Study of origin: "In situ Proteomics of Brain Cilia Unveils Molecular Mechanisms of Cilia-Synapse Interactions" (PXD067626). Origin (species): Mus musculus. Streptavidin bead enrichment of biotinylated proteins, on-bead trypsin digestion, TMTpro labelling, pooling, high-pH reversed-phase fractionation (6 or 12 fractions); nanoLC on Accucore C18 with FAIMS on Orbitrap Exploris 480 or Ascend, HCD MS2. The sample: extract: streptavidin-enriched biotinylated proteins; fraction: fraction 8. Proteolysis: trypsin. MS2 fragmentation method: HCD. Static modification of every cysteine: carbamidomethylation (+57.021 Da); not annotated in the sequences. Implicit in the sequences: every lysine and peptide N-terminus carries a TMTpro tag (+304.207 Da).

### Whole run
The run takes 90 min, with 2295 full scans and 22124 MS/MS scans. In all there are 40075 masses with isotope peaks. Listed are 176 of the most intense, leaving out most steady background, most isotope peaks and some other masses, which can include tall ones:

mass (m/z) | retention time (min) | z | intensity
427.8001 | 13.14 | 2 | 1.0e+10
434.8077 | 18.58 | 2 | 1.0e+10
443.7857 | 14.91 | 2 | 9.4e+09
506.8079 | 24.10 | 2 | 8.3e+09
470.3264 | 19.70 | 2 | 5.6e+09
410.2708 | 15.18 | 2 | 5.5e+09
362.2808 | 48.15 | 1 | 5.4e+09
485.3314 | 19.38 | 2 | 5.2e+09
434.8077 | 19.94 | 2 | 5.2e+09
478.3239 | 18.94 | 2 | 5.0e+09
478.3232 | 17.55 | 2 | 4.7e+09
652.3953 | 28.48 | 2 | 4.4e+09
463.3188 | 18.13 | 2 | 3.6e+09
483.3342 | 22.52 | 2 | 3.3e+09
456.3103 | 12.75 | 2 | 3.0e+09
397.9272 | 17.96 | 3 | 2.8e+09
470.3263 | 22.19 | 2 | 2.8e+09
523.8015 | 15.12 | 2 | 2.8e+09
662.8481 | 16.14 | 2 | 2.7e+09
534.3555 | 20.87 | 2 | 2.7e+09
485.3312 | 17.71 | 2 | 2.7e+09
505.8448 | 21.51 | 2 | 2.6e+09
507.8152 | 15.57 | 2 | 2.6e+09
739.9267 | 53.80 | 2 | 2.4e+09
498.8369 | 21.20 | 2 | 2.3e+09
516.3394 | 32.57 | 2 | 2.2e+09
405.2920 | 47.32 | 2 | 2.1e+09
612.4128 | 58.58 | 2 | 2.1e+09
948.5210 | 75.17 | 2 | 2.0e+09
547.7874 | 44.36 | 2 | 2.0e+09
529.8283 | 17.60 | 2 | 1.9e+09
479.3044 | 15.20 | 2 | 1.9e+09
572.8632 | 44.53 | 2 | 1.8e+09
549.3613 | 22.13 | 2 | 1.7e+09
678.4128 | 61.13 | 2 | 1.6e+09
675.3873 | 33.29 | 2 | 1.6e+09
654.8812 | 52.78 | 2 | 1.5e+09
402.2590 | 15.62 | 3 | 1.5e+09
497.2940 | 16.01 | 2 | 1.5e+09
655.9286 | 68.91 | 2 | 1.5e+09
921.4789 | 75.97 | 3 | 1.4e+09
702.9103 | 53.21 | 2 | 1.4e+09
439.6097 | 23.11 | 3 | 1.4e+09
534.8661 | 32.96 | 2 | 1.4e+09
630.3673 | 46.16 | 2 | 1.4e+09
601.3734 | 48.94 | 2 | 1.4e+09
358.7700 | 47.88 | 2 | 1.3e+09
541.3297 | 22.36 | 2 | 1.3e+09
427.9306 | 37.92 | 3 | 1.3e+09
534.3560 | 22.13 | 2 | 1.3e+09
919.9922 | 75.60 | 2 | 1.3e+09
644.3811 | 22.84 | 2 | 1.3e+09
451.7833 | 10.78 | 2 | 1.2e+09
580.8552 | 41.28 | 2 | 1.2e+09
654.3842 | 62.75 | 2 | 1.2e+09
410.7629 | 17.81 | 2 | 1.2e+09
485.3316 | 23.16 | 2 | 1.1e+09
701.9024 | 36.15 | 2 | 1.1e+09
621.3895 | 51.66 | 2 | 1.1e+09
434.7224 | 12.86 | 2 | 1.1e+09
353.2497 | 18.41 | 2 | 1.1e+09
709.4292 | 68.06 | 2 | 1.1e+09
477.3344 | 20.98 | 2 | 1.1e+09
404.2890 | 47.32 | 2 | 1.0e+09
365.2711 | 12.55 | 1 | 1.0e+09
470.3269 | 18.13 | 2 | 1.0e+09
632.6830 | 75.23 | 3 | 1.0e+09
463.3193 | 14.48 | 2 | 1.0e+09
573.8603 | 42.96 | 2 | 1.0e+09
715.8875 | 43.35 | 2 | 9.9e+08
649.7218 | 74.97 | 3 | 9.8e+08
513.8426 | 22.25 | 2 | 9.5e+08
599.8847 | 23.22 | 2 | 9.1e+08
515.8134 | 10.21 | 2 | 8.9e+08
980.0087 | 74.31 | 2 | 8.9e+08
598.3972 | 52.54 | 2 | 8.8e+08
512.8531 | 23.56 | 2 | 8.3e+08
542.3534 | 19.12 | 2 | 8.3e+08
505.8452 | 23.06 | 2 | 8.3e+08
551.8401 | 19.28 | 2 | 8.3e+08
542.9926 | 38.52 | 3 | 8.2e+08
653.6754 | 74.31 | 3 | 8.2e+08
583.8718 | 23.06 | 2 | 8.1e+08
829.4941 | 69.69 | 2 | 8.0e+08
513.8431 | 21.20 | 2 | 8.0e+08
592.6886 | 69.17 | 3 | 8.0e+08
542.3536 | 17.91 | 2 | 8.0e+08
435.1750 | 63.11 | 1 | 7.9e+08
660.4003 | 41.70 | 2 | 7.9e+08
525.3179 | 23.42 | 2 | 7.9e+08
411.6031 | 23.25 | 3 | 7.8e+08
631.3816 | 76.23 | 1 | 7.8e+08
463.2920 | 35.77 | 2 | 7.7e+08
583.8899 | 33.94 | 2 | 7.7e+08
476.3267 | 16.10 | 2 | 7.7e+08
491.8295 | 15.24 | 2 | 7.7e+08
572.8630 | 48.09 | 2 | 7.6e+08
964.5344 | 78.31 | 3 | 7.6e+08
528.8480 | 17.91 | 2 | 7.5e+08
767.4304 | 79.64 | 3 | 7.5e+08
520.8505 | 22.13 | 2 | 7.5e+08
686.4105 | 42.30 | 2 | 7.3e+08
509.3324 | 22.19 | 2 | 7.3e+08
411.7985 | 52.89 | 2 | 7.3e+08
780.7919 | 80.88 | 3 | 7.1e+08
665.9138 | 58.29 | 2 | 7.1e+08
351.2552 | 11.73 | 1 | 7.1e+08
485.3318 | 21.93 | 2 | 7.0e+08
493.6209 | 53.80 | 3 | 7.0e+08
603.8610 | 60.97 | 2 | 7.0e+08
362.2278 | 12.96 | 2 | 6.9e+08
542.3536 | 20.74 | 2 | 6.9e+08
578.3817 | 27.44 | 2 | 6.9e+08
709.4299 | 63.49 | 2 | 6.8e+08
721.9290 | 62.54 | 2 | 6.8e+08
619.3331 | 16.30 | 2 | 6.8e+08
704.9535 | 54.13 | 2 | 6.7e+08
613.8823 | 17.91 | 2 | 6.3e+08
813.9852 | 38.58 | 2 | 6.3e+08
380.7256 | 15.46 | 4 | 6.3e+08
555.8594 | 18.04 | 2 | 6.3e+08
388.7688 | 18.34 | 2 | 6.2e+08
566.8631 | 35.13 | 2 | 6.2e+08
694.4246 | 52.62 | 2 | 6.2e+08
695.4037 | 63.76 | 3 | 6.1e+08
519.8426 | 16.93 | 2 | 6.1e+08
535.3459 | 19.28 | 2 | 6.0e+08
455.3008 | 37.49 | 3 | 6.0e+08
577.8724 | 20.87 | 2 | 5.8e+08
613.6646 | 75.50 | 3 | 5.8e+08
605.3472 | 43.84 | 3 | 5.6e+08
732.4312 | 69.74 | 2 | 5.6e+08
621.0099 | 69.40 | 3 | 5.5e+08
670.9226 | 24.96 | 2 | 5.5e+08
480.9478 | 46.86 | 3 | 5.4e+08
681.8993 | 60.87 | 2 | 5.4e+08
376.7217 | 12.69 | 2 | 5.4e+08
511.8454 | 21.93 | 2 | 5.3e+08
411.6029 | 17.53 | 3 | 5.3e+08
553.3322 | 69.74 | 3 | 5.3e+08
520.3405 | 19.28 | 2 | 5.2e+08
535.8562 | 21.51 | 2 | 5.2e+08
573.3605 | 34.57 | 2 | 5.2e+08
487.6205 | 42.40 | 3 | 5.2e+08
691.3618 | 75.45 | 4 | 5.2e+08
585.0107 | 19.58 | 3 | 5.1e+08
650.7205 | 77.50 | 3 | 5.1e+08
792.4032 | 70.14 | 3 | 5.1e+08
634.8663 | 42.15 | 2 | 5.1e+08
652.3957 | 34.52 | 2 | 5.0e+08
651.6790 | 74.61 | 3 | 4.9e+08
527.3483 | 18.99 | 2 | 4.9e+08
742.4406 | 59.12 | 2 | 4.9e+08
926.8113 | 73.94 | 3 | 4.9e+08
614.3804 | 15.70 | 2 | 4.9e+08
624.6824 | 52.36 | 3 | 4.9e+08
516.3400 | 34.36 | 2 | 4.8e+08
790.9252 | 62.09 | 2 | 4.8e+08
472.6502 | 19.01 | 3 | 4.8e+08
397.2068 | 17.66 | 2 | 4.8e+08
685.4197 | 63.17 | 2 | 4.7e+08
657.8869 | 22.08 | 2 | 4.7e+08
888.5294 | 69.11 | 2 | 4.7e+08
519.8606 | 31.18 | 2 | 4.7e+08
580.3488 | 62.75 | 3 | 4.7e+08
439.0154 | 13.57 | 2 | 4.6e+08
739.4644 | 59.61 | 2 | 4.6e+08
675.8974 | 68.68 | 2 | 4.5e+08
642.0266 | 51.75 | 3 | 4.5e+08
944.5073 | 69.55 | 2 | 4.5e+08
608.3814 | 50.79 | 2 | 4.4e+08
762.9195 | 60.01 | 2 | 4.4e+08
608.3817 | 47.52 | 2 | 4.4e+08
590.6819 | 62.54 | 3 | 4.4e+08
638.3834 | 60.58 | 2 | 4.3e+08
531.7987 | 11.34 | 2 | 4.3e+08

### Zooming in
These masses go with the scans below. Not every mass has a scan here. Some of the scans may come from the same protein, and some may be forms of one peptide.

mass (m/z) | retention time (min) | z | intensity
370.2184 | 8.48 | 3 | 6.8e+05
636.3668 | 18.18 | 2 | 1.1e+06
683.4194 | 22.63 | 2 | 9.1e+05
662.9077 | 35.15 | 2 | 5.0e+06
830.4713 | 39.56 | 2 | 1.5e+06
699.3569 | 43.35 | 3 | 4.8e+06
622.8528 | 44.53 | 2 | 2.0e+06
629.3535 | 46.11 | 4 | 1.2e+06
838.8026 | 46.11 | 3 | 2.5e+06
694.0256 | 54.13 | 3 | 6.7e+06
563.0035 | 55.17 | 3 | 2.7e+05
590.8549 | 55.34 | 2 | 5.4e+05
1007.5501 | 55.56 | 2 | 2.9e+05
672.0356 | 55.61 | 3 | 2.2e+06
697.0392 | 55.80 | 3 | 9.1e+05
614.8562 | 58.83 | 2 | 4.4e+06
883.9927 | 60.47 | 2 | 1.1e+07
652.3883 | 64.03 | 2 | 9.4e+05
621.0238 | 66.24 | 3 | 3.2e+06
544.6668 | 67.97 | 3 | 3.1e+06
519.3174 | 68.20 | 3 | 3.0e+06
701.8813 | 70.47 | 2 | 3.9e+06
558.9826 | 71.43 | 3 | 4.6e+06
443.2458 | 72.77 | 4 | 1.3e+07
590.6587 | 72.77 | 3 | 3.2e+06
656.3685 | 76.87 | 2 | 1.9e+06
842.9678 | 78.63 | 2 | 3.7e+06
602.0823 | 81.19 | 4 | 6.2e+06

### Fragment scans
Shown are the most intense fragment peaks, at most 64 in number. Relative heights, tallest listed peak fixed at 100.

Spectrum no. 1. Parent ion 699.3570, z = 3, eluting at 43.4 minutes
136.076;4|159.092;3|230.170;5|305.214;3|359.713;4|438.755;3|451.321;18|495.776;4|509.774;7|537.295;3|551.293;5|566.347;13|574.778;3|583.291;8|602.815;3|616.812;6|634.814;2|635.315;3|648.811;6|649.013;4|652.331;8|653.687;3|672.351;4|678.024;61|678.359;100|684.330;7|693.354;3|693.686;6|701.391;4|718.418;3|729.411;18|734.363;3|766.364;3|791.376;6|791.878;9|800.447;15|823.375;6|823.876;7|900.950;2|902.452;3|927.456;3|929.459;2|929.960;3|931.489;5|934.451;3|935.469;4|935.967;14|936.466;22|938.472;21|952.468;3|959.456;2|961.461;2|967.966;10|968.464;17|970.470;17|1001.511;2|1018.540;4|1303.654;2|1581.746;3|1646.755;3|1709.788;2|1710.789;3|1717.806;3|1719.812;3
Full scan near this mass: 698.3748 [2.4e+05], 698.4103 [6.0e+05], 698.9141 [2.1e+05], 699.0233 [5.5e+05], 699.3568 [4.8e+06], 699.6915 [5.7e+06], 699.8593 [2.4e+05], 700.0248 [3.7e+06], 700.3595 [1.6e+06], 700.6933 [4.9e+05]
Peak annotations:
| m/z | ion |
|---|---|
| 678.36 | precursor-CH4SO+++ iso1 |
| 678.02 | precursor-CH4SO+++ |
| 729.41 | y3 |
| 451.32 | y1 |
| 800.45 | y4 |
| 566.35 | y2 |
| 583.29 | b6++ |
| 684.33 | b8++ |
| 509.77 | b5++ |
| 823.88 | b10++ iso1 |
| 693.69 | precursor-NH3+++ |
| 823.38 | b10++ |
| 648.81 | b7++ |
| 931.49 | y5 |
| 136.08 | Y immonium |
| 701.39 | b3-NH3 |
| 359.71 | b3++ |
| 1018.54 | b5 |
| 305.21 | cleaved tag |
| 574.78 | b6-NH3++ |
| 1581.75 | b10-CH4SO |
| 159.09 | W immonium |
| 718.42 | b3 |
| 693.35 | precursor-H2O+++ |
| 1303.65 | b8-CH4SO |
| 1001.51 | b5-NH3 |
Sequence: RQEWNM[Oxidation]MAYDK - high

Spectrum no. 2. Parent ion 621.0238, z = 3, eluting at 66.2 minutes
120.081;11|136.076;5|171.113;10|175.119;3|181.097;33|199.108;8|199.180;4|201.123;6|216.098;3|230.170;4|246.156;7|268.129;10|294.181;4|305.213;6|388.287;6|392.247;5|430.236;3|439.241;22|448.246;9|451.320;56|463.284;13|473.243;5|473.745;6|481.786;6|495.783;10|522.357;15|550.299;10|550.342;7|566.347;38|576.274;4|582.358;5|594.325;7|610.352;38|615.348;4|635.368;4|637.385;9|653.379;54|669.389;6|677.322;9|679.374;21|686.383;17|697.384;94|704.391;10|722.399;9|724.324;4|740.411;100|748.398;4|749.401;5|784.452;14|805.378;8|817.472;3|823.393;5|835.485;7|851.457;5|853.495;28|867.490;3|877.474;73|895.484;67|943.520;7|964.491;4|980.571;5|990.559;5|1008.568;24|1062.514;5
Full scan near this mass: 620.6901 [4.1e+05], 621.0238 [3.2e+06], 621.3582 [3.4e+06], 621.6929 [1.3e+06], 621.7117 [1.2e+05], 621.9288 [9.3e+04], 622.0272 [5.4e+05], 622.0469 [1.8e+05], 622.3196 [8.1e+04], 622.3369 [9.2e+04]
Peak annotations:
| m/z | ion |
|---|---|
| 740.41 | y4 |
| 697.38 | b4 |
| 877.47 | b6-H2O |
| 895.48 | b6 |
| 451.32 | y1 |
| 653.38 | y3 |
| 566.35 | y2 |
| 610.35 | b3 |
| 181.10 | internal-PT-H2O |
| 853.50 | y5 |
| 1008.57 | b7 |
| 679.37 | b4-H2O |
| 463.28 | b2 |
| 120.08 | F immonium |
| 171.11 | internal-PT-CO |
| 722.40 | y4-H2O |
| 199.11 | internal-PT |
| 835.49 | y5-H2O |
| 305.21 | cleaved tag |
| 201.12 | internal-LS |
| 669.39 | a4 |
| 980.57 | a7 |
| 990.56 | b7-H2O |
| 392.25 | b1 |
| 582.36 | a3 |
| 615.35 | precursor-NH3+++ |
| 635.37 | y3-H2O |
| 867.49 | a6 |
Sequence: SAFSPTILSSDK - high

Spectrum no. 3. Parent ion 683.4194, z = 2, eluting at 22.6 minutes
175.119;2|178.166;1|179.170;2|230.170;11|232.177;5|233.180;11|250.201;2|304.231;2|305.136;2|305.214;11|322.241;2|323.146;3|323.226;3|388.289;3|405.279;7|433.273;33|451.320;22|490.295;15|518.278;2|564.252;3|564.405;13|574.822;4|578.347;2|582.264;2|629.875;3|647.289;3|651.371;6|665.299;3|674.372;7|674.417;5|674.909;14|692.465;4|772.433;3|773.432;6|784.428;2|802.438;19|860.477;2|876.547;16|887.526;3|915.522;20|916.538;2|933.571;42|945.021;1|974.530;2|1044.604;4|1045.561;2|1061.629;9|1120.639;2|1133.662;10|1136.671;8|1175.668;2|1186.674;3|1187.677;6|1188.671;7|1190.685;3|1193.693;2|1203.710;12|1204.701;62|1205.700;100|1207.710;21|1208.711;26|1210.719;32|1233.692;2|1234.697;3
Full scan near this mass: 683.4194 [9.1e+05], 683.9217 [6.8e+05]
Peak annotations:
| m/z | ion |
|---|---|
| 933.57 | y6 |
| 433.27 | b1 |
| 451.32 | y1 |
| 915.52 | b6 |
| 802.44 | b5 |
| 876.55 | y5 |
| 490.30 | b2 |
| 674.91 | precursor-NH3++ |
| 564.41 | y2 |
| 305.21 | cleaved tag |
| 405.28 | a1 |
| 674.42 | precursor-H2O++ |
| 692.47 | y3 |
| 887.53 | a6 |
| 784.43 | b5-H2O |
| 916.54 | y6-NH3 |
Sequence: QGPSQLK - fairly high

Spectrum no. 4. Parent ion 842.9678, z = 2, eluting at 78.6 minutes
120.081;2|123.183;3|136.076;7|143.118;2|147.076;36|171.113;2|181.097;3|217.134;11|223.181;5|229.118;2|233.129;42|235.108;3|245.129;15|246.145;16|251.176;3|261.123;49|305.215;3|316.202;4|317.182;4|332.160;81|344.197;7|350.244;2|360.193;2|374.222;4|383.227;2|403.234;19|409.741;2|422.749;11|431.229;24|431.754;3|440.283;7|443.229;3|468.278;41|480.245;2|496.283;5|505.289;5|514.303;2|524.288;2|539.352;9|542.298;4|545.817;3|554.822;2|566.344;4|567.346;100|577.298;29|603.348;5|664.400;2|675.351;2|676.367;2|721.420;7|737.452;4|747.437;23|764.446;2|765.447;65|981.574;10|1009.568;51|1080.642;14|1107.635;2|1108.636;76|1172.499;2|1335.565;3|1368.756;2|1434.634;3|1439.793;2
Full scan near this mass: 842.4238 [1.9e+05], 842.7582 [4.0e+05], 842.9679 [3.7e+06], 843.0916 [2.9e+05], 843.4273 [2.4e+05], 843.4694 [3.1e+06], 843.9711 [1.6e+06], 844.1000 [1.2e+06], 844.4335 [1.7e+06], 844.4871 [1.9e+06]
Peak annotations:
| m/z | ion |
|---|---|
| 567.35 | b2 |
| 332.16 | internal-PYA |
| 1108.64 | b7 |
| 765.45 | b4 |
| 1009.57 | b6 |
| 261.12 | internal-PY |
| 233.13 | internal-PY-CO |
| 468.28 | b1 |
| 147.08 | y1 |
| 577.30 | y5 |
| 431.23 | internal-VPYA |
| 747.44 | b4-H2O |
| 246.15 | y2 |
| 245.13 | internal-PF |
| 1080.64 | a7 |
| 217.13 | internal-PF-CO |
| 981.57 | a6 |
| 539.35 | a2 |
| 440.28 | a1 |
| 344.20 | internal-PFV |
| 136.08 | Y immonium |
| 737.45 | a4 |
| 317.18 | y3 |
| 542.30 | internal-PTPFV |
| 235.11 | internal-YA |
| 305.22 | cleaved tag |
| 443.23 | internal-PTPF |
| 1368.76 | b9 |
| 143.12 | internal-AV-CO |
| 664.40 | b3 |
| 1439.79 | b10 |
| 676.37 | y6 |
| 171.11 | internal-AV |
| 120.08 | F immonium |
| 360.19 | internal-VPY |
| 480.25 | y4 |
| 675.35 | internal-PFVPYA |
| 229.12 | y2-NH3 |
Sequence: YVPTPFVPYAVQ - high

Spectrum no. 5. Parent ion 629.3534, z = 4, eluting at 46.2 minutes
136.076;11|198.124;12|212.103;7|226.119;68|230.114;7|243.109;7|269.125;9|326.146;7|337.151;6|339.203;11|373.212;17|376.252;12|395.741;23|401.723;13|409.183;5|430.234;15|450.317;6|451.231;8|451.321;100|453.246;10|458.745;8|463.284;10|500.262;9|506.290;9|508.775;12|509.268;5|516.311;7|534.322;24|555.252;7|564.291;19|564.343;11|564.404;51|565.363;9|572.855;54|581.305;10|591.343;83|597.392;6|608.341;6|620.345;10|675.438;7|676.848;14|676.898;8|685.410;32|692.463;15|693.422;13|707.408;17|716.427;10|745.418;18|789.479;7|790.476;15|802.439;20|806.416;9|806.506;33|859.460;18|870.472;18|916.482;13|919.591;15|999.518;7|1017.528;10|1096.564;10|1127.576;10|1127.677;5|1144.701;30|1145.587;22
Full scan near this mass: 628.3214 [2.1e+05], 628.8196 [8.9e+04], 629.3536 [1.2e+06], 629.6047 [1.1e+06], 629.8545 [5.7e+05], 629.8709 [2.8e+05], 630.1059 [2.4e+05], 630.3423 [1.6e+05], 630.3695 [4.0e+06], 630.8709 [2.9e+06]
Peak annotations:
| m/z | ion |
|---|---|
| 451.32 | y1 |
| 591.34 | b4 |
| 226.12 | internal-QP |
| 572.86 | y7++ |
| 564.40 | y2 |
| 806.51 | y4 |
| 685.41 | y9++ |
| 1144.70 | y7 |
| 534.32 | b3 |
| 1145.59 | b11 |
| 802.44 | b7 |
| 745.42 | b6 |
| 859.46 | b8 |
| 692.46 | y3 |
| 919.59 | y5 |
| 916.48 | b9 |
| 376.25 | b1 |
| 198.12 | internal-QP-CO |
| 564.34 | y7-NH3++ |
| 339.20 | internal-PQL |
| 581.31 | internal-PQLNQ |
| 1017.53 | b10 |
| 463.28 | b2 |
| 1127.58 | b11-H2O |
| 453.25 | internal-PQLN |
| 269.13 | internal-GPGG |
| 451.23 | internal-QPQP |
| 676.90 | y9-NH3++ |
| 326.15 | internal-PGGGG |
| 212.10 | internal-GPG |
| 789.48 | y4-NH3 |
| 675.44 | y3-NH3 |
| 516.31 | b3-H2O |
| 243.11 | internal-NQ |
| 999.52 | b10-H2O |
| 230.11 | internal-TQ |
| 1127.68 | y7-NH3 |
Sequence: ASAGPGGGGTQPQPQLNQLK - high

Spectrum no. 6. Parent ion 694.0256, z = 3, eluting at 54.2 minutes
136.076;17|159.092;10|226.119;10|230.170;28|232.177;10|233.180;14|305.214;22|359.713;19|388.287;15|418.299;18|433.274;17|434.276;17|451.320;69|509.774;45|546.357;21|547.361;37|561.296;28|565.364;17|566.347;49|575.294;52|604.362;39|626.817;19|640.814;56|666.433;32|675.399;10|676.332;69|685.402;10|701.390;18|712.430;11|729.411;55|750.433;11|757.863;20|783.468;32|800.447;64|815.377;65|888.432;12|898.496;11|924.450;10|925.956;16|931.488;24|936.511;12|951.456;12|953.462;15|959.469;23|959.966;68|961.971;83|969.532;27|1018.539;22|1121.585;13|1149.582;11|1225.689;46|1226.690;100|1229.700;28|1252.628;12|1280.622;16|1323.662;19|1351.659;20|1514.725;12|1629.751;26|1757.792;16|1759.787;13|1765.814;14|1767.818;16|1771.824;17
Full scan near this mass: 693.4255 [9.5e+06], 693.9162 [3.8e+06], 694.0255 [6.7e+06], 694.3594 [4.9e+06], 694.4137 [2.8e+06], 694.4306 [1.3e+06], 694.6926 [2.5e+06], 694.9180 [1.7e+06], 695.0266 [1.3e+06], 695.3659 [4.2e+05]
Against scan 1, this peptide measures about 15.99 Da lighter. Shared peaks include scan 1's b3++, b5, b5++, y1, y2, y3, y4 and y5. Moved by the same mass, divided by the ion's charge: scan 1's b6++ to 575.29, b7++ to 640.81, b8++ to 676.33, b10++ to 815.38.
Peak annotations:
| m/z | ion |
|---|---|
| 676.33 | b8++ |
| 451.32 | y1 |
| 815.38 | b10++ |
| 800.45 | y4 |
| 640.81 | b7++ |
| 729.41 | y3 |
| 575.29 | b6++ |
| 566.35 | y2 |
| 509.77 | b5++ |
| 1629.75 | b10 |
| 931.49 | y5 |
| 305.21 | cleaved tag |
| 1018.54 | b5 |
| 757.86 | b9++ |
| 1351.66 | b8 |
| 359.71 | b3++ |
| 1323.66 | a8 |
| 701.39 | b3-NH3 |
| 136.08 | Y immonium |
| 1280.62 | b7 |
| 1121.59 | a6 |
| 1514.73 | b9 |
| 1252.63 | a7 |
| 1149.58 | b6 |
| 159.09 | W immonium |
Sequence: RQEWNMMAYDK - high

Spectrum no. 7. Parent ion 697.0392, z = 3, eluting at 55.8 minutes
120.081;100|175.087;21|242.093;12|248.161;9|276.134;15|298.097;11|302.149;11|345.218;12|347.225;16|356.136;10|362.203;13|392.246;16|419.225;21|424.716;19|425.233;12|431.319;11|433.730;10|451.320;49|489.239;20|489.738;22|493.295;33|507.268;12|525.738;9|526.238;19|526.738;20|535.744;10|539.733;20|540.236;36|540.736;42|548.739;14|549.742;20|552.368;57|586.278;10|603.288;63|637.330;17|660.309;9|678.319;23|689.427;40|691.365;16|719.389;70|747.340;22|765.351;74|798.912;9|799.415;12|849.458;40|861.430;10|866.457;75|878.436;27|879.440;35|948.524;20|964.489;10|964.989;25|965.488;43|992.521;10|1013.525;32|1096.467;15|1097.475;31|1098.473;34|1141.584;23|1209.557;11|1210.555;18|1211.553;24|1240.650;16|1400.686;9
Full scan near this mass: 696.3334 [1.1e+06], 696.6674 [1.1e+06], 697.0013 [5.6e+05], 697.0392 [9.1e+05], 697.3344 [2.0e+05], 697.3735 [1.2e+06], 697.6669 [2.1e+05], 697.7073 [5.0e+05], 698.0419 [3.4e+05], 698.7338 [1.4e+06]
Peak annotations:
| m/z | ion |
|---|---|
| 120.08 | F immonium |
| 866.46 | b5 |
| 719.39 | b4 |
| 552.37 | y2 |
| 451.32 | y1 |
| 849.46 | y4 |
| 689.43 | y3 |
| 493.30 | b2 |
| 1013.53 | b6 |
| 1141.58 | b7 |
| 948.52 | y5 |
| 1240.65 | b8 |
| 691.37 | precursor-NH3+++ |
| 392.25 | b1 |
| 276.13 | internal-FQ |
| 345.22 | y3++ |
| 425.23 | y4++ |
| 799.42 | y10++ iso1 |
| 298.10 | internal-CH |
| 798.91 | y10++ |
| 1400.69 | b9 |
Sequence: STPEFFQVCHTK - high

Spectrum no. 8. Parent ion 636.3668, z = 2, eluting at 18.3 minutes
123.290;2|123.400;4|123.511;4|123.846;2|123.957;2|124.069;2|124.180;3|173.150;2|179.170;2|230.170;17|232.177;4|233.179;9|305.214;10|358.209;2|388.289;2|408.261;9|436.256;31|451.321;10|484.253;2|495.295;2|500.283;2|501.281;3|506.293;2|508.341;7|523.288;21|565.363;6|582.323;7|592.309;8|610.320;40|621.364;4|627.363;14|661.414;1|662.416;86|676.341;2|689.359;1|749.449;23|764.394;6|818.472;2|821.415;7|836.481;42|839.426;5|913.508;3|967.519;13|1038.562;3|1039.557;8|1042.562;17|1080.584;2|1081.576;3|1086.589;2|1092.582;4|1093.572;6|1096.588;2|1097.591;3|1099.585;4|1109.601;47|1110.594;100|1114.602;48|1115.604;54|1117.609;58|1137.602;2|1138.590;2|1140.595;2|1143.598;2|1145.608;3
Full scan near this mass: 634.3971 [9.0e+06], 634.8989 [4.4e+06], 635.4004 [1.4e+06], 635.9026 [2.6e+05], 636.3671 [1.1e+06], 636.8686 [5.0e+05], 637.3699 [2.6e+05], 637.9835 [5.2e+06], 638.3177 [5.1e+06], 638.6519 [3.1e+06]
Peak annotations:
| m/z | ion |
|---|---|
| 662.42 | y4 |
| 836.48 | y6 |
| 610.32 | b3 |
| 436.26 | b1 |
| 749.45 | y5 |
| 523.29 | b2 |
| 627.36 | precursor-H2O++ |
| 305.21 | cleaved tag |
| 451.32 | y1 |
| 408.26 | a1 |
| 592.31 | b3-H2O |
| 821.42 | b6 |
| 508.34 | y2 |
| 582.32 | a3 |
| 764.39 | b5 |
| 565.36 | y3 |
| 818.47 | y6-H2O |
| 495.30 | a2 |
| 689.36 | b4-H2O |
Sequence: MSSPGGK - high

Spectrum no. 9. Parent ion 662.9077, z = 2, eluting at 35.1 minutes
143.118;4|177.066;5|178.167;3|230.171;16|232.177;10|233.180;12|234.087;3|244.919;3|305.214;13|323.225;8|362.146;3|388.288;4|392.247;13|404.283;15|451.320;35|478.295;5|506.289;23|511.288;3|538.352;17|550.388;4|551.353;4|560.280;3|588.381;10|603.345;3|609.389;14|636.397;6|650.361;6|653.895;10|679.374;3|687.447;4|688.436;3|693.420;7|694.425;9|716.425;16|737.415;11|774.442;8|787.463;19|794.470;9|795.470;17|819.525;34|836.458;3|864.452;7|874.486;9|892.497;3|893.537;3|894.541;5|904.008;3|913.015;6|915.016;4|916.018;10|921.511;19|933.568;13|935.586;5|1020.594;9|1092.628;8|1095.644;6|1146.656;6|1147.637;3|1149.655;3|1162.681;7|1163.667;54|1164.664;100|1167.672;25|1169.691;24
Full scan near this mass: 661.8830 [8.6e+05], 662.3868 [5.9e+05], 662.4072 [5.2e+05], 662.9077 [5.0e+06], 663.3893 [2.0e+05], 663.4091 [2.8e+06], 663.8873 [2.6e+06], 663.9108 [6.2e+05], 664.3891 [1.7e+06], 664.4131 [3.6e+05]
Peak annotations:
| m/z | ion |
|---|---|
| 451.32 | y1 |
| 819.53 | y5 |
| 506.29 | b2 |
| 787.46 | b5 |
| 538.35 | y2 |
| 716.43 | b4 |
| 609.39 | y3 |
| 305.21 | cleaved tag |
| 392.25 | b1 |
| 933.57 | y6 |
| 478.30 | a2 |
| 603.35 | b3 |
| 688.44 | a4 |
Sequence: SNPLASK - high

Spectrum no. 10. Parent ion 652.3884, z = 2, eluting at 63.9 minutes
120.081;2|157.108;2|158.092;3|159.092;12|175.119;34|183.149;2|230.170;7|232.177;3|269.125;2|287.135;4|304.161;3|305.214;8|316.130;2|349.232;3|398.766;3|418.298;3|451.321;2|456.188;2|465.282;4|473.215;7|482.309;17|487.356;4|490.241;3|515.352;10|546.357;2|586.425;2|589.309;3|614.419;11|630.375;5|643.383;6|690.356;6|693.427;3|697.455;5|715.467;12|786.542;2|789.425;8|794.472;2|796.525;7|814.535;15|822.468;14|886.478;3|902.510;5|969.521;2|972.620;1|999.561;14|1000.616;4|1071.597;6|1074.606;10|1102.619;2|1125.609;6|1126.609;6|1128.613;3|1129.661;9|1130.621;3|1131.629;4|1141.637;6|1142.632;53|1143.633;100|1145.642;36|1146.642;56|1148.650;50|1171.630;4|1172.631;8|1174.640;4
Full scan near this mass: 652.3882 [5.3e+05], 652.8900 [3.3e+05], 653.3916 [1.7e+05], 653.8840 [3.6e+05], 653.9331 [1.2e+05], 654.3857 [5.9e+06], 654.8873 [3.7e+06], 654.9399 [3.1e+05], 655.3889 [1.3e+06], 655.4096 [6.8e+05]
Peak annotations:
| m/z | ion |
|---|---|
| 175.12 | y1 |
| 814.54 | b5 |
| 159.09 | W immonium |
| 715.47 | b4 |
| 614.42 | b3 |
| 515.35 | b2 |
| 1129.66 | b7 |
| 305.21 | cleaved tag |
| 789.43 | y6 |
| 796.53 | b5-H2O |
| 473.22 | y3-NH3 |
| 690.36 | y5 |
| 643.38 | precursor-H2O++ |
| 697.46 | b4-H2O |
| 902.51 | y7 |
| 1000.62 | b6 |
| 287.14 | y2-NH3 |
| 487.36 | a2 |
| 490.24 | y3 |
| 158.09 | y1-NH3 |
| 304.16 | y2 |
| 589.31 | y4 |
| 157.11 | y1-H2O |
| 586.43 | a3 |
| 786.54 | a5 |
| 972.62 | a6 |
Sequence: PIVTVWER - fairly high
Likely co-fragmented peptide: LQFEPPLR (2+, m/z 652.39): y4 482.31, b2 546.36, b3 693.43, b4 822.47, y7 886.48

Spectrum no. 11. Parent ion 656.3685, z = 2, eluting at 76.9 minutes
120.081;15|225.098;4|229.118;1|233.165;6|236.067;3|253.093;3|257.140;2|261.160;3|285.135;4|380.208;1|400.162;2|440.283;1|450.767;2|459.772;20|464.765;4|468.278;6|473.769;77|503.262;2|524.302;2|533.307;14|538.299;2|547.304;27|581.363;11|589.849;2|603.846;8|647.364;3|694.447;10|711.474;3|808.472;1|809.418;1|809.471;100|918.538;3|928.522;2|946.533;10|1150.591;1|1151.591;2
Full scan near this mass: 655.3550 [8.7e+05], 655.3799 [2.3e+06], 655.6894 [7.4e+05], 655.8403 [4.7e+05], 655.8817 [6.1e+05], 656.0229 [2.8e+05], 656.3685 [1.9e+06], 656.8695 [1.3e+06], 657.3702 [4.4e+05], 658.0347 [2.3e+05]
Peak annotations:
| m/z | ion |
|---|---|
| 809.47 | b4 |
| 473.77 | b5++ |
| 547.30 | b6++ |
| 120.08 | F immonium |
| 581.36 | b2 |
| 694.45 | b3 |
| 946.53 | b5 |
| 603.85 | b7++ |
| 468.28 | b1 |
| 233.17 | internal-FL-CO |
| 225.10 | internal-DH-CO |
| 464.77 | b5-H2O++ |
| 285.14 | internal-HF |
| 647.36 | precursor-H2O++ |
| 261.16 | internal-FL |
| 918.54 | a5 |
| 253.09 | internal-DH |
| 257.14 | internal-HF-CO |
| 928.52 | b5-H2O |
| 503.26 | y4 |
| 538.30 | b6-H2O++ |
| 400.16 | internal-DHF |
| 229.12 | internal-LD |
| 440.28 | a1 |
Sequence: YLLDHFLS - high

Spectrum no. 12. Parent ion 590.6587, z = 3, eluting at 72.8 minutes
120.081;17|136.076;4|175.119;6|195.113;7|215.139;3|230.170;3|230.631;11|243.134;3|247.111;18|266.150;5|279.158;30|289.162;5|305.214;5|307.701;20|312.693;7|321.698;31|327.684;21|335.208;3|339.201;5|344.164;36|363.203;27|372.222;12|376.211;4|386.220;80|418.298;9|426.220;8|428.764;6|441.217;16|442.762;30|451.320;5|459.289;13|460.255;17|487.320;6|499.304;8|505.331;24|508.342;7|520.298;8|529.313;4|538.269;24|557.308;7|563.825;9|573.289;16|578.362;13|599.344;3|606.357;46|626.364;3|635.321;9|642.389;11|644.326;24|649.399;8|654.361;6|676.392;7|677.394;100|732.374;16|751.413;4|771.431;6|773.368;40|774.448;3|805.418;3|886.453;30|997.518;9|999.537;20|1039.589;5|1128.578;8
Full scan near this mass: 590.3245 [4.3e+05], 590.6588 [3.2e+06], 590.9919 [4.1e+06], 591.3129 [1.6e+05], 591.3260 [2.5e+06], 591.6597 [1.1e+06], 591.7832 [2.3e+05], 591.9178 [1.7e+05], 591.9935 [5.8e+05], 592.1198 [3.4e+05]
Peak annotations:
| m/z | ion |
|---|---|
| 386.22 | b4++ |
| 773.37 | y6 |
| 321.70 | b3++ |
| 886.45 | y7 |
| 442.76 | b5++ |
| 505.33 | b2 |
| 644.33 | y5 |
| 999.54 | y8 |
| 120.08 | F immonium |
| 573.29 | y4 |
| 642.39 | b3 |
| 418.30 | b1 |
| 563.83 | b7++ |
| 426.22 | y3 |
| 1128.58 | y9 |
| 499.30 | b6++ |
| 312.69 | b3-H2O++ |
| 175.12 | y1 |
| 771.43 | b4 |
| 487.32 | b2-H2O |
| 289.16 | y2 |
| 305.21 | cleaved tag |
| 215.14 | internal-EL-CO |
| 243.13 | internal-EL |
| 599.34 | b8++ |
Sequence: LSHELLEAFHNR - high

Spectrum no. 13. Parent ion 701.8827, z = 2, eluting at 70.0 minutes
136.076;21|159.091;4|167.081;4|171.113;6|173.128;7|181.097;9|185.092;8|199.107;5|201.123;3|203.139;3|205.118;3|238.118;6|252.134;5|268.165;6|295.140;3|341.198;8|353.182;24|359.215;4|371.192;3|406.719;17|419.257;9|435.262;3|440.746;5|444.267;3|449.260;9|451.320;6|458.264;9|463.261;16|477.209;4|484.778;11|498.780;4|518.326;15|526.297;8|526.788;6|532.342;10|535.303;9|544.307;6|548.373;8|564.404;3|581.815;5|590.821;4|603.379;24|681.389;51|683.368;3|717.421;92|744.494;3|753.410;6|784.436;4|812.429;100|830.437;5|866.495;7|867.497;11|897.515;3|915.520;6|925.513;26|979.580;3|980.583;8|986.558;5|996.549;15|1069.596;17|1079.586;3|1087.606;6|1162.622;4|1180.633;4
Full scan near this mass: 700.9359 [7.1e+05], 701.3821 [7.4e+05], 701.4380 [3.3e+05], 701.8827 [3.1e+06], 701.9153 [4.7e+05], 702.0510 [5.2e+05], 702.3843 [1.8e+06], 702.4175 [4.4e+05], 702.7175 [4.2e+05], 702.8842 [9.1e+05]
Peak annotations:
| m/z | ion |
|---|---|
| 812.43 | b4 |
| 681.39 | b3 |
| 925.51 | b5 |
| 136.08 | Y immonium |
| 518.33 | b2 |
| 996.55 | b6 |
| 419.26 | b1 |
| 784.44 | a4 |
| 1180.63 | b8-H2O |
| 1079.59 | b7-H2O |
| 897.52 | a5 |
| 205.12 | y2 |
Sequence: NVYMLATTVS - high

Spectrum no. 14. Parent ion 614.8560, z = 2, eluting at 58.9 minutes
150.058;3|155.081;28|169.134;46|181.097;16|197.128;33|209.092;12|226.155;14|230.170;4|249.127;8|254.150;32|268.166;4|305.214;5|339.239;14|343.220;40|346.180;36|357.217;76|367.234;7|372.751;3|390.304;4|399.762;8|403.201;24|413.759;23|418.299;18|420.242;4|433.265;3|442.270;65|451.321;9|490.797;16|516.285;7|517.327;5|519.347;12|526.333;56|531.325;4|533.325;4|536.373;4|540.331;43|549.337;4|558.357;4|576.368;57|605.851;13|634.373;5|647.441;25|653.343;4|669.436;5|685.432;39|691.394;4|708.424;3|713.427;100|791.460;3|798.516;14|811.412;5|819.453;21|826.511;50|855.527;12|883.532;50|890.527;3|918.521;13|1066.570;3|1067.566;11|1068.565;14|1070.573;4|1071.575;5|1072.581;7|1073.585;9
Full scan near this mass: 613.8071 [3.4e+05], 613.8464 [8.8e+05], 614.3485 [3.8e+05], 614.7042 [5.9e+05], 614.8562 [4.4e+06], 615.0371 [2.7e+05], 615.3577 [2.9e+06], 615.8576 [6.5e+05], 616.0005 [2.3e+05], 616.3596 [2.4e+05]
Peak annotations:
| m/z | ion |
|---|---|
| 713.43 | b4 |
| 357.22 | b4++ |
| 442.27 | b6++ |
| 576.37 | b3 |
| 826.51 | b5 |
| 883.53 | b6 |
| 169.13 | internal-PV-CO |
| 540.33 | b8++ |
| 685.43 | a4 |
| 346.18 | y3 |
| 197.13 | internal-PV |
| 254.15 | internal-GPV |
| 155.08 | internal-GP |
| 403.20 | y4 |
| 413.76 | b5++ |
| 418.30 | b1 |
| 490.80 | b7++ |
| 798.52 | a5 |
| 605.85 | precursor-H2O++ |
| 519.35 | b2 |
| 249.13 | y2 |
| 516.29 | y5 |
| 367.23 | internal-LGPV |
| 811.41 | y8 |
| 305.21 | cleaved tag |
| 653.34 | y6 |
| 268.17 | internal-LGP |
| 531.33 | b8-H2O++ |
| 390.30 | a1 |
| 558.36 | b3-H2O |
| 433.27 | b6-H2O++ |
| 150.06 | y1 |
Sequence: LTGHLGPVM - high

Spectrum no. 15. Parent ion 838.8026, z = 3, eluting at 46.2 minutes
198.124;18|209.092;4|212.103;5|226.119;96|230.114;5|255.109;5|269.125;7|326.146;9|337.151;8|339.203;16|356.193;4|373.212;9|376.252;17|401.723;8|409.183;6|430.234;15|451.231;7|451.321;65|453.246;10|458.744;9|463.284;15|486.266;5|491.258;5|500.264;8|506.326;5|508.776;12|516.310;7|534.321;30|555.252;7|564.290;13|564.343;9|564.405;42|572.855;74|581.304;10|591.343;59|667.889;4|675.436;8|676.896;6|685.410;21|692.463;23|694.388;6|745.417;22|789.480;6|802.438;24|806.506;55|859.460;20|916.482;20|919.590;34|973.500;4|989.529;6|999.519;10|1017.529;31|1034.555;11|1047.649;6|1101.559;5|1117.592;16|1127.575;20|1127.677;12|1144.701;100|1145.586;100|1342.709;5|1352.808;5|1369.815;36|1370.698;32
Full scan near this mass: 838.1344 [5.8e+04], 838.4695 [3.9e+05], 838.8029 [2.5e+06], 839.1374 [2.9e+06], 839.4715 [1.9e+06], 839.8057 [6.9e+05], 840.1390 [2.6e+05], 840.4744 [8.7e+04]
The same neutral mass as scan 5, in a different charge state and at about the same time. Recurring here: that scan's y1, y2, y3, y4, y5, y7, y7++ and y9++.
Peak annotations:
| m/z | ion |
|---|---|
| 1145.59 | b11 |
| 1144.70 | y7 |
| 226.12 | internal-QP |
| 572.86 | y7++ |
| 451.32 | y1 |
| 591.34 | b4 |
| 806.51 | y4 |
| 564.41 | y2 |
| 1369.82 | y9 |
| 919.59 | y5 |
| 1370.70 | b13 |
| 1017.53 | b10 |
| 534.32 | b3 |
| 802.44 | b7 |
| 692.46 | y3 |
| 745.42 | b6 |
| 685.41 | y9++ |
| 916.48 | b9 |
| 1127.58 | b11-H2O |
| 859.46 | b8 |
| 198.12 | internal-QP-CO |
| 376.25 | b1 |
| 1117.59 | a11 |
| 339.20 | internal-PQL |
| 463.28 | b2 |
| 1127.68 | y7-NH3 |
| 581.30 | internal-PQLNQ |
| 453.25 | internal-PQLN |
| 999.52 | b10-H2O |
| 564.34 | y7-NH3++ |
| 326.15 | internal-PGGGG |
| 675.44 | y3-NH3 |
| 451.23 | internal-QPQP |
| 269.13 | internal-GPGG |
| 516.31 | b3-H2O |
| 789.48 | y4-NH3 |
| 1047.65 | y6 |
| 676.90 | y9-NH3++ |
| 989.53 | a10 |
| 694.39 | internal-PQLNQL |
| 212.10 | internal-GPG |
| 230.11 | internal-TQ |
| 1342.71 | a13 |
| 506.33 | a3 |
| 356.19 | internal-QLN |
Sequence: ASAGPGGGGTQPQPQLNQLK - high

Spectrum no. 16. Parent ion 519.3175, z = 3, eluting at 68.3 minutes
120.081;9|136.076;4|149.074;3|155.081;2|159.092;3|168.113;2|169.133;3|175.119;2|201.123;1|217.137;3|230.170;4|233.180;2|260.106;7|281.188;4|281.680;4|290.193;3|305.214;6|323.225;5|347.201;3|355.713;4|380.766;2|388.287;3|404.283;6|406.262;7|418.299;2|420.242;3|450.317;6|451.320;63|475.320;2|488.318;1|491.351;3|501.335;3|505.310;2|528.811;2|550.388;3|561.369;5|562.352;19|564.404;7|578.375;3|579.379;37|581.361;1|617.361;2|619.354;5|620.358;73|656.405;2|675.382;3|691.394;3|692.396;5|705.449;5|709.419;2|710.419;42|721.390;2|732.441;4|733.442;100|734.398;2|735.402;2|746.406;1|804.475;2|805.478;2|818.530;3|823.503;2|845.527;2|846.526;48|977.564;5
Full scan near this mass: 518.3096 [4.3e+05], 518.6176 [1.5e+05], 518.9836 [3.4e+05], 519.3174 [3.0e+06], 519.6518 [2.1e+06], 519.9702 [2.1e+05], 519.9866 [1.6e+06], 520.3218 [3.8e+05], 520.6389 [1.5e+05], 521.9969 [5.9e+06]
Peak annotations:
| m/z | ion |
|---|---|
| 733.44 | b4 |
| 620.36 | b3 |
| 451.32 | y1 |
| 846.53 | b5 |
| 710.42 | y3 |
| 579.38 | y2 |
| 562.35 | y2-NH3 |
| 260.11 | internal-MQ |
| 404.28 | b1 |
| 305.21 | cleaved tag |
| 561.37 | y2-H2O |
| 977.56 | b6 |
| 705.45 | a4 |
| 281.68 | y2-NH3++ |
| 355.71 | y3++ |
| 290.19 | y2++ |
| 347.20 | y3-NH3++ |
| 818.53 | a5 |
| 823.50 | y4 |
Sequence: VTDIIMQK - high

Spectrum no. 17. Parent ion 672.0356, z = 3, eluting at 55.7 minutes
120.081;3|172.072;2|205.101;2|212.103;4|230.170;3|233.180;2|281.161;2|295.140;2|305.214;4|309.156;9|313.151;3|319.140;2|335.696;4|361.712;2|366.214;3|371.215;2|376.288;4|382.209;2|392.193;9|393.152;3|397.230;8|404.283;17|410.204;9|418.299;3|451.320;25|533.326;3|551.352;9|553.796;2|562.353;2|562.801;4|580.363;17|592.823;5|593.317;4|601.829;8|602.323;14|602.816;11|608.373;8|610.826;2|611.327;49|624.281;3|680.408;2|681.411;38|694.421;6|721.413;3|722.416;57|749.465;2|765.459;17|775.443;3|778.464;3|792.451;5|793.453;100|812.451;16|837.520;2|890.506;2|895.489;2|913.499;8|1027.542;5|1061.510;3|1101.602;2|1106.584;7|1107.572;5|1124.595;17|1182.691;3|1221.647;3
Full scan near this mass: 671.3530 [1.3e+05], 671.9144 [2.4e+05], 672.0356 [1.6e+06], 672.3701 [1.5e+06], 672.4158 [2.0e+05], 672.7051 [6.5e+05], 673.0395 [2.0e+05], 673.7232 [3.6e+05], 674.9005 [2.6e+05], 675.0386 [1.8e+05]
Peak annotations:
| m/z | ion |
|---|---|
| 793.45 | b5 |
| 722.42 | b4 |
| 611.33 | y8++ |
| 681.41 | y3 |
| 451.32 | y1 |
| 580.36 | y2 |
| 1124.60 | y7 |
| 765.46 | a5 |
| 404.28 | b1 |
| 812.45 | y4 |
| 602.32 | y8-H2O++ |
| 602.82 | y8-NH3++ |
| 410.20 | internal-PPNT |
| 309.16 | internal-PPN |
| 551.35 | b2 |
| 608.37 | b3 |
| 913.50 | y5 |
| 1106.58 | y7-H2O |
| 694.42 | a4 |
| 1107.57 | y7-NH3 |
| 1027.54 | y6 |
| 305.21 | cleaved tag |
| 376.29 | a1 |
| 212.10 | internal-PN |
| 562.80 | y7++ |
| 313.15 | internal-PNT |
| 120.08 | F immonium |
| 1221.65 | y8 |
| 775.44 | b5-H2O |
| 890.51 | b6 |
| 895.49 | y5-H2O |
| 319.14 | internal-FGN |
| 1101.60 | b8 |
| 172.07 | internal-GN |
| 295.14 | internal-PNT-H2O |
| 553.80 | y7-H2O++ |
| 562.35 | y2-H2O |
Sequence: VFGNAPPNTMTEK - high

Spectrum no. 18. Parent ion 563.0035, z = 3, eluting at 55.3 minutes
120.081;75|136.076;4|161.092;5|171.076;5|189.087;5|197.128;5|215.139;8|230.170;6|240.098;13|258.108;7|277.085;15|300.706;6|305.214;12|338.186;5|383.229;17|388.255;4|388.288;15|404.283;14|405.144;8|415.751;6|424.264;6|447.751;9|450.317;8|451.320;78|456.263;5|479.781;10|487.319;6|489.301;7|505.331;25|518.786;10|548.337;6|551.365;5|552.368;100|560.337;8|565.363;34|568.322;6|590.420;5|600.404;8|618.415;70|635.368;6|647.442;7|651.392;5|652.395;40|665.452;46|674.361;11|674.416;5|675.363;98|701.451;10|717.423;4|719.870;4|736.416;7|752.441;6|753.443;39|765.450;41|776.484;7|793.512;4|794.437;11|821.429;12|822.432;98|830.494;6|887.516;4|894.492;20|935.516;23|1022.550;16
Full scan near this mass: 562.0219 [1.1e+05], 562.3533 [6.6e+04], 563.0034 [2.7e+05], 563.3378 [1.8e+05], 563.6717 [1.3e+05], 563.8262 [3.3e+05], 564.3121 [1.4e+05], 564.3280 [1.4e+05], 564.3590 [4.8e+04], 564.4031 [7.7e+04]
Peak annotations:
| m/z | ion |
|---|---|
| 552.37 | y2 |
| 451.32 | y1 |
| 618.42 | b3 |
| 665.45 | y3 |
| 765.45 | b4 |
| 505.33 | b2 |
| 894.49 | b5 |
| 1022.55 | b6 |
| 404.28 | b1 |
| 305.21 | cleaved tag |
| 701.45 | b4-CH4SO |
| 405.14 | internal-M[Oxidation]EQ |
| 600.40 | b3-H2O |
| 776.48 | y4-NH3 |
| 647.44 | y3-H2O |
| 487.32 | b2-H2O |
| 830.49 | b5-CH4SO |
| 590.42 | a3 |
| 388.26 | y4-H2O++ |
| 793.51 | y4 |
Sequence: VTLM[Oxidation]EQLTK - high

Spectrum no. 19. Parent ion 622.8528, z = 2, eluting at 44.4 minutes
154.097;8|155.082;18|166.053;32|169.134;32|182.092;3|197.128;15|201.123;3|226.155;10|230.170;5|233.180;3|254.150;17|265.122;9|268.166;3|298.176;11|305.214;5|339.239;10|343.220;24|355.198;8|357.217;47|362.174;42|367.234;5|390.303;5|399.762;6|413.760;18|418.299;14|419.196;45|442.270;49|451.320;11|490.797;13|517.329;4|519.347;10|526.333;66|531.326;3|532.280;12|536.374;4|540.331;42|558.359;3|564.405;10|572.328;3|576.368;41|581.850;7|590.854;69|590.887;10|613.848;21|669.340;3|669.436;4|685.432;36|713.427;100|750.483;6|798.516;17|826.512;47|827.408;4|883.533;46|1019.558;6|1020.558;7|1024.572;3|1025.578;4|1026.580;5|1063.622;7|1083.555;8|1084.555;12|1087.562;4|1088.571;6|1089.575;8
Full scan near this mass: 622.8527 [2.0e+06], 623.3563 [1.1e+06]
Relative to scan 14, the neutral mass is about 15.99 Da heavier. The peaks in common include scan 14's b4, b4++, b5, b5++, b6, b6++, b7++ and b8++. Moved by the same mass: that scan's y1 to 166.05, y2 to 265.12, y3 to 362.17, y4 to 419.20, y5 to 532.28.
Peak annotations:
| m/z | ion |
|---|---|
| 713.43 | b4 |
| 590.85 | precursor-CH4SO++ |
| 442.27 | b6++ |
| 826.51 | b5 |
| 357.22 | b4++ |
| 883.53 | b6 |
| 419.20 | y4 |
| 362.17 | y3 |
| 540.33 | b8++ |
| 576.37 | b3 |
| 685.43 | a4 |
| 169.13 | internal-PV-CO |
| 166.05 | y1 |
| 613.85 | precursor-H2O++ |
| 155.08 | internal-GP |
| 413.76 | b5++ |
| 254.15 | internal-GPV |
| 798.52 | a5 |
| 197.13 | internal-PV |
| 418.30 | b1 |
| 490.80 | b7++ |
| 532.28 | y5 |
| 298.18 | y3-CH4SO |
| 519.35 | b2 |
| 265.12 | y2 |
| 355.20 | y4-CH4SO |
| 305.21 | cleaved tag |
| 367.23 | internal-LGPV |
| 390.30 | a1 |
| 827.41 | y8 |
| 531.33 | b8-H2O++ |
| 201.12 | y2-CH4SO |
| 268.17 | internal-LGP |
| 558.36 | b3-H2O |
| 669.34 | y6 |
Sequence: LTGHLGPVM[Oxidation] - high

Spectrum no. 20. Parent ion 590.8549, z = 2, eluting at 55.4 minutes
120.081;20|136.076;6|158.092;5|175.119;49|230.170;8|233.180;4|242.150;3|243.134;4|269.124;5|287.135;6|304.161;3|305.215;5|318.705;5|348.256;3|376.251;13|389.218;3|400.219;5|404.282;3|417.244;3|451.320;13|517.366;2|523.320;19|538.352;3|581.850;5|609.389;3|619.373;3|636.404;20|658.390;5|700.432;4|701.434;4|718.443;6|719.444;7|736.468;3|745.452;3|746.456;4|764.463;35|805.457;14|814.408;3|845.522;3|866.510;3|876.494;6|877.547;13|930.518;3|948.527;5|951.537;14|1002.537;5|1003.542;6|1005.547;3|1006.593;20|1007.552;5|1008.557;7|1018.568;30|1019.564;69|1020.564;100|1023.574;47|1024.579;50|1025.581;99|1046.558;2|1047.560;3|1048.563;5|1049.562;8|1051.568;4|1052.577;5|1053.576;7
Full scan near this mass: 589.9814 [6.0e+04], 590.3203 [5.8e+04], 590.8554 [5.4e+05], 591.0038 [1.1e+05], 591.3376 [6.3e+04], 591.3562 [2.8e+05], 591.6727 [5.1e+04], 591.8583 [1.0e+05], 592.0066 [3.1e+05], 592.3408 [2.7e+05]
Peak annotations:
| m/z | ion |
|---|---|
| 175.12 | y1 |
| 764.46 | b4 |
| 120.08 | F immonium |
| 1006.59 | b6 |
| 636.40 | b3 |
| 523.32 | b2 |
| 805.46 | y6 |
| 877.55 | b5 |
| 376.25 | b1 |
| 287.14 | y2-NH3 |
| 581.85 | precursor-H2O++ |
| 305.22 | cleaved tag |
| 400.22 | y3-NH3 |
| 658.39 | y5 |
| 158.09 | y1-NH3 |
| 746.46 | b4-H2O |
| 417.24 | y3 |
| 348.26 | a1 |
| 389.22 | internal-FLQ |
| 736.47 | a4 |
| 304.16 | y2 |
Sequence: AFLQLER - high

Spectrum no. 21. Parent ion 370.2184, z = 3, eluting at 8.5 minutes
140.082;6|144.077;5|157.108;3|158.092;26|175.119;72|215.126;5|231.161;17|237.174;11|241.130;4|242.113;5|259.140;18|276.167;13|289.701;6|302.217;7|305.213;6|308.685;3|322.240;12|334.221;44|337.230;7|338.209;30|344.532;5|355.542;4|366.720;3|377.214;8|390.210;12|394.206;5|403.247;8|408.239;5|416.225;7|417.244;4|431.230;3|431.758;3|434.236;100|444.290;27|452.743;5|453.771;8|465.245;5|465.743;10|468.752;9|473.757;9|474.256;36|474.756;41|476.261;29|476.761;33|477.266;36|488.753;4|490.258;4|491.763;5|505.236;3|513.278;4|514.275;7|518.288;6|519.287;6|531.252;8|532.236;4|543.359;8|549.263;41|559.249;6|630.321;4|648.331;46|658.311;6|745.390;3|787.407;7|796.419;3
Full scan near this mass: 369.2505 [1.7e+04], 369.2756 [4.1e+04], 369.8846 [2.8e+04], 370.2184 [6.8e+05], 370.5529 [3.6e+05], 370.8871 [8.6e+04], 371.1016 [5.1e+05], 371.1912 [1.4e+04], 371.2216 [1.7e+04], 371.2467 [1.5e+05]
Peak annotations:
| m/z | ion |
|---|---|
| 434.24 | y4 |
| 175.12 | y1 |
| 648.33 | y6 |
| 549.26 | y5 |
| 338.21 | b3++ |
| 158.09 | y1-NH3 |
| 259.14 | y2-NH3 |
| 231.16 | b1++ |
| 276.17 | y2 |
| 377.21 | y3 |
| 531.25 | y5-H2O |
| 543.36 | b2-NH3 |
| 416.23 | y4-H2O |
| 305.21 | cleaved tag |
| 408.24 | b5-H2O++ |
| 532.24 | y5-NH3 |
| 417.24 | b5++ |
| 630.32 | y6-H2O |
| 366.72 | b4++ |
| 157.11 | y1-H2O |
Sequence: RVDGTTR - high

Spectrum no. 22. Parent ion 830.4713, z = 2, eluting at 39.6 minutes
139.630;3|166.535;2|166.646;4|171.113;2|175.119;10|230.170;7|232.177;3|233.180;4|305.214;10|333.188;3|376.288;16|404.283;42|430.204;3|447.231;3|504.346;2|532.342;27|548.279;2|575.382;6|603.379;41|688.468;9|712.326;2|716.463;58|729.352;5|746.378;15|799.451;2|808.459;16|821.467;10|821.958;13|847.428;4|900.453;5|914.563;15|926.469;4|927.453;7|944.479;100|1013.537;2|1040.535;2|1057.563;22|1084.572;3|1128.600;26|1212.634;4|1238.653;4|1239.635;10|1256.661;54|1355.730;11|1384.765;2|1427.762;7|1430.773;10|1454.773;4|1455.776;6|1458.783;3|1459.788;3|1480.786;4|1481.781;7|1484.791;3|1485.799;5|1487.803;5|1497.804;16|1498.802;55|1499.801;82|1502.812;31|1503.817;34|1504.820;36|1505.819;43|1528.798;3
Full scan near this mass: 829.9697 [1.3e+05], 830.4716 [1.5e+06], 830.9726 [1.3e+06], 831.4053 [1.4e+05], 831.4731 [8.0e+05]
Peak annotations:
| m/z | ion |
|---|---|
| 944.48 | y9 |
| 716.46 | b4 |
| 1256.66 | y12 |
| 404.28 | b1 |
| 603.38 | b3 |
| 532.34 | b2 |
| 1128.60 | y11 |
| 1057.56 | y10 |
| 376.29 | a1 |
| 746.38 | y7 |
| 914.56 | b6 |
| 821.96 | precursor-NH3++ |
| 305.21 | cleaved tag |
| 821.47 | precursor-H2O++ |
| 1239.64 | y12-NH3 |
| 175.12 | y1 |
| 688.47 | a4 |
| 927.45 | y9-NH3 |
| 575.38 | a3 |
| 729.35 | y7-NH3 |
| 847.43 | y8 |
| 1238.65 | y12-H2O |
| 926.47 | y9-H2O |
| 430.20 | y4-NH3 |
| 333.19 | y3 |
| 447.23 | y4 |
| 504.35 | a2 |
| 1040.54 | y10-NH3 |
| 548.28 | y5 |
| 1384.77 | b11 |
Sequence: VQALPTPTTNGTR - high

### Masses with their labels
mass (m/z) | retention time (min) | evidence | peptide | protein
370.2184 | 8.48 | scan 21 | RVDGTTR | Wasf3
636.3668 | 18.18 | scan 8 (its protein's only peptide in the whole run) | MSSPGGK | Raph1 (rests on one peptide)
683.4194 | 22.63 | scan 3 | QGPSQLK | Wdfy3
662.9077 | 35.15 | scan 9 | SNPLASK | Wdfy3 (or a close relative)
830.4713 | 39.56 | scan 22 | VQALPTPTTNGTR | Kif21a
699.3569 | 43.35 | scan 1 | RQEWNM[Oxidation]MAYDK | Wasf3
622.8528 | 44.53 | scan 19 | LTGHLGPVM[Oxidation] | Kif21a (or a close relative)
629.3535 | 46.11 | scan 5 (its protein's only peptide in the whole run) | ASAGPGGGGTQPQPQLNQLK | Ddx6 (rests on one peptide)
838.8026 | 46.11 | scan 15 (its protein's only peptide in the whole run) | ASAGPGGGGTQPQPQLNQLK | Ddx6 (rests on one peptide)
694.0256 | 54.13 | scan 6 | RQEWNMMAYDK | Wasf3
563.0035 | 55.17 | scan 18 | VTLM[Oxidation]EQLTK | Pgm2l1
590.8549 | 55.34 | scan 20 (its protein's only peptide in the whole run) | AFLQLER | Tspyl4 (rests on one peptide)
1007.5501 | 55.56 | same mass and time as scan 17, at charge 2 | VFGNAPPNTMTEK | Wdfy3
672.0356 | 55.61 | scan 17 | VFGNAPPNTMTEK | Wdfy3
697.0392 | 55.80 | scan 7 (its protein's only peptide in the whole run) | STPEFFQVCHTK | Actr3b (rests on one peptide)
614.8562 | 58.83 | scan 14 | LTGHLGPVM | Kif21a (or a close relative)
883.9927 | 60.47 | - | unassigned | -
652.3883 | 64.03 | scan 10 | PIVTVWER | -
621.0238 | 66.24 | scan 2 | SAFSPTILSSDK | Kif21a
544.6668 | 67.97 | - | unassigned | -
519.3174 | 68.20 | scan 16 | VTDIIMQK | Kif21a
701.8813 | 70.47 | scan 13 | NVYMLATTVS | Pgm2l1
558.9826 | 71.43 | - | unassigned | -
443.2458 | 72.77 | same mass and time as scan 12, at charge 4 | LSHELLEAFHNR | Mrps7
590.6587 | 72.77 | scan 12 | LSHELLEAFHNR | Mrps7
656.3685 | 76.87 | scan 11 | YLLDHFLS | Kif21a
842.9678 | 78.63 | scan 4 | YVPTPFVPYAVQ | Pgm2l1
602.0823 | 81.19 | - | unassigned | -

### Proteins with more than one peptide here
- Scans 1, 6 and 21: 2 peptides of Actin-binding protein WASF3 (Wasf3, Q8VHI6). These scans cover residues 184-190 and 202-212 of its 501 residues.
- Scans 2, 11, 14, 16, 19 and 22: 5 peptides of Kinesin-like protein KIF21A (Kif21a, Q9QXL2). These scans cover residues 521-532, 891-903, 932-939, 1041-1048 and 1486-1494 of its 1672 residues. 1 of the peptides could also come from a close relative.
- Scans 3, 9 and 17: 3 peptides of WD repeat and FYVE domain-containing protein 3 (Wdfy3, Q6VNB8). These scans cover residues 61-73, 1440-1446 and 2579-2585 of its 3508 residues. 1 of the peptides could also come from a close relative.
- Scans 4, 13 and 18: 3 peptides of Glucose 1,6-bisphosphate synthase (Pgm2l1, Q8CAA7). These scans cover residues 151-162, 380-389 and 468-476 of its 621 residues.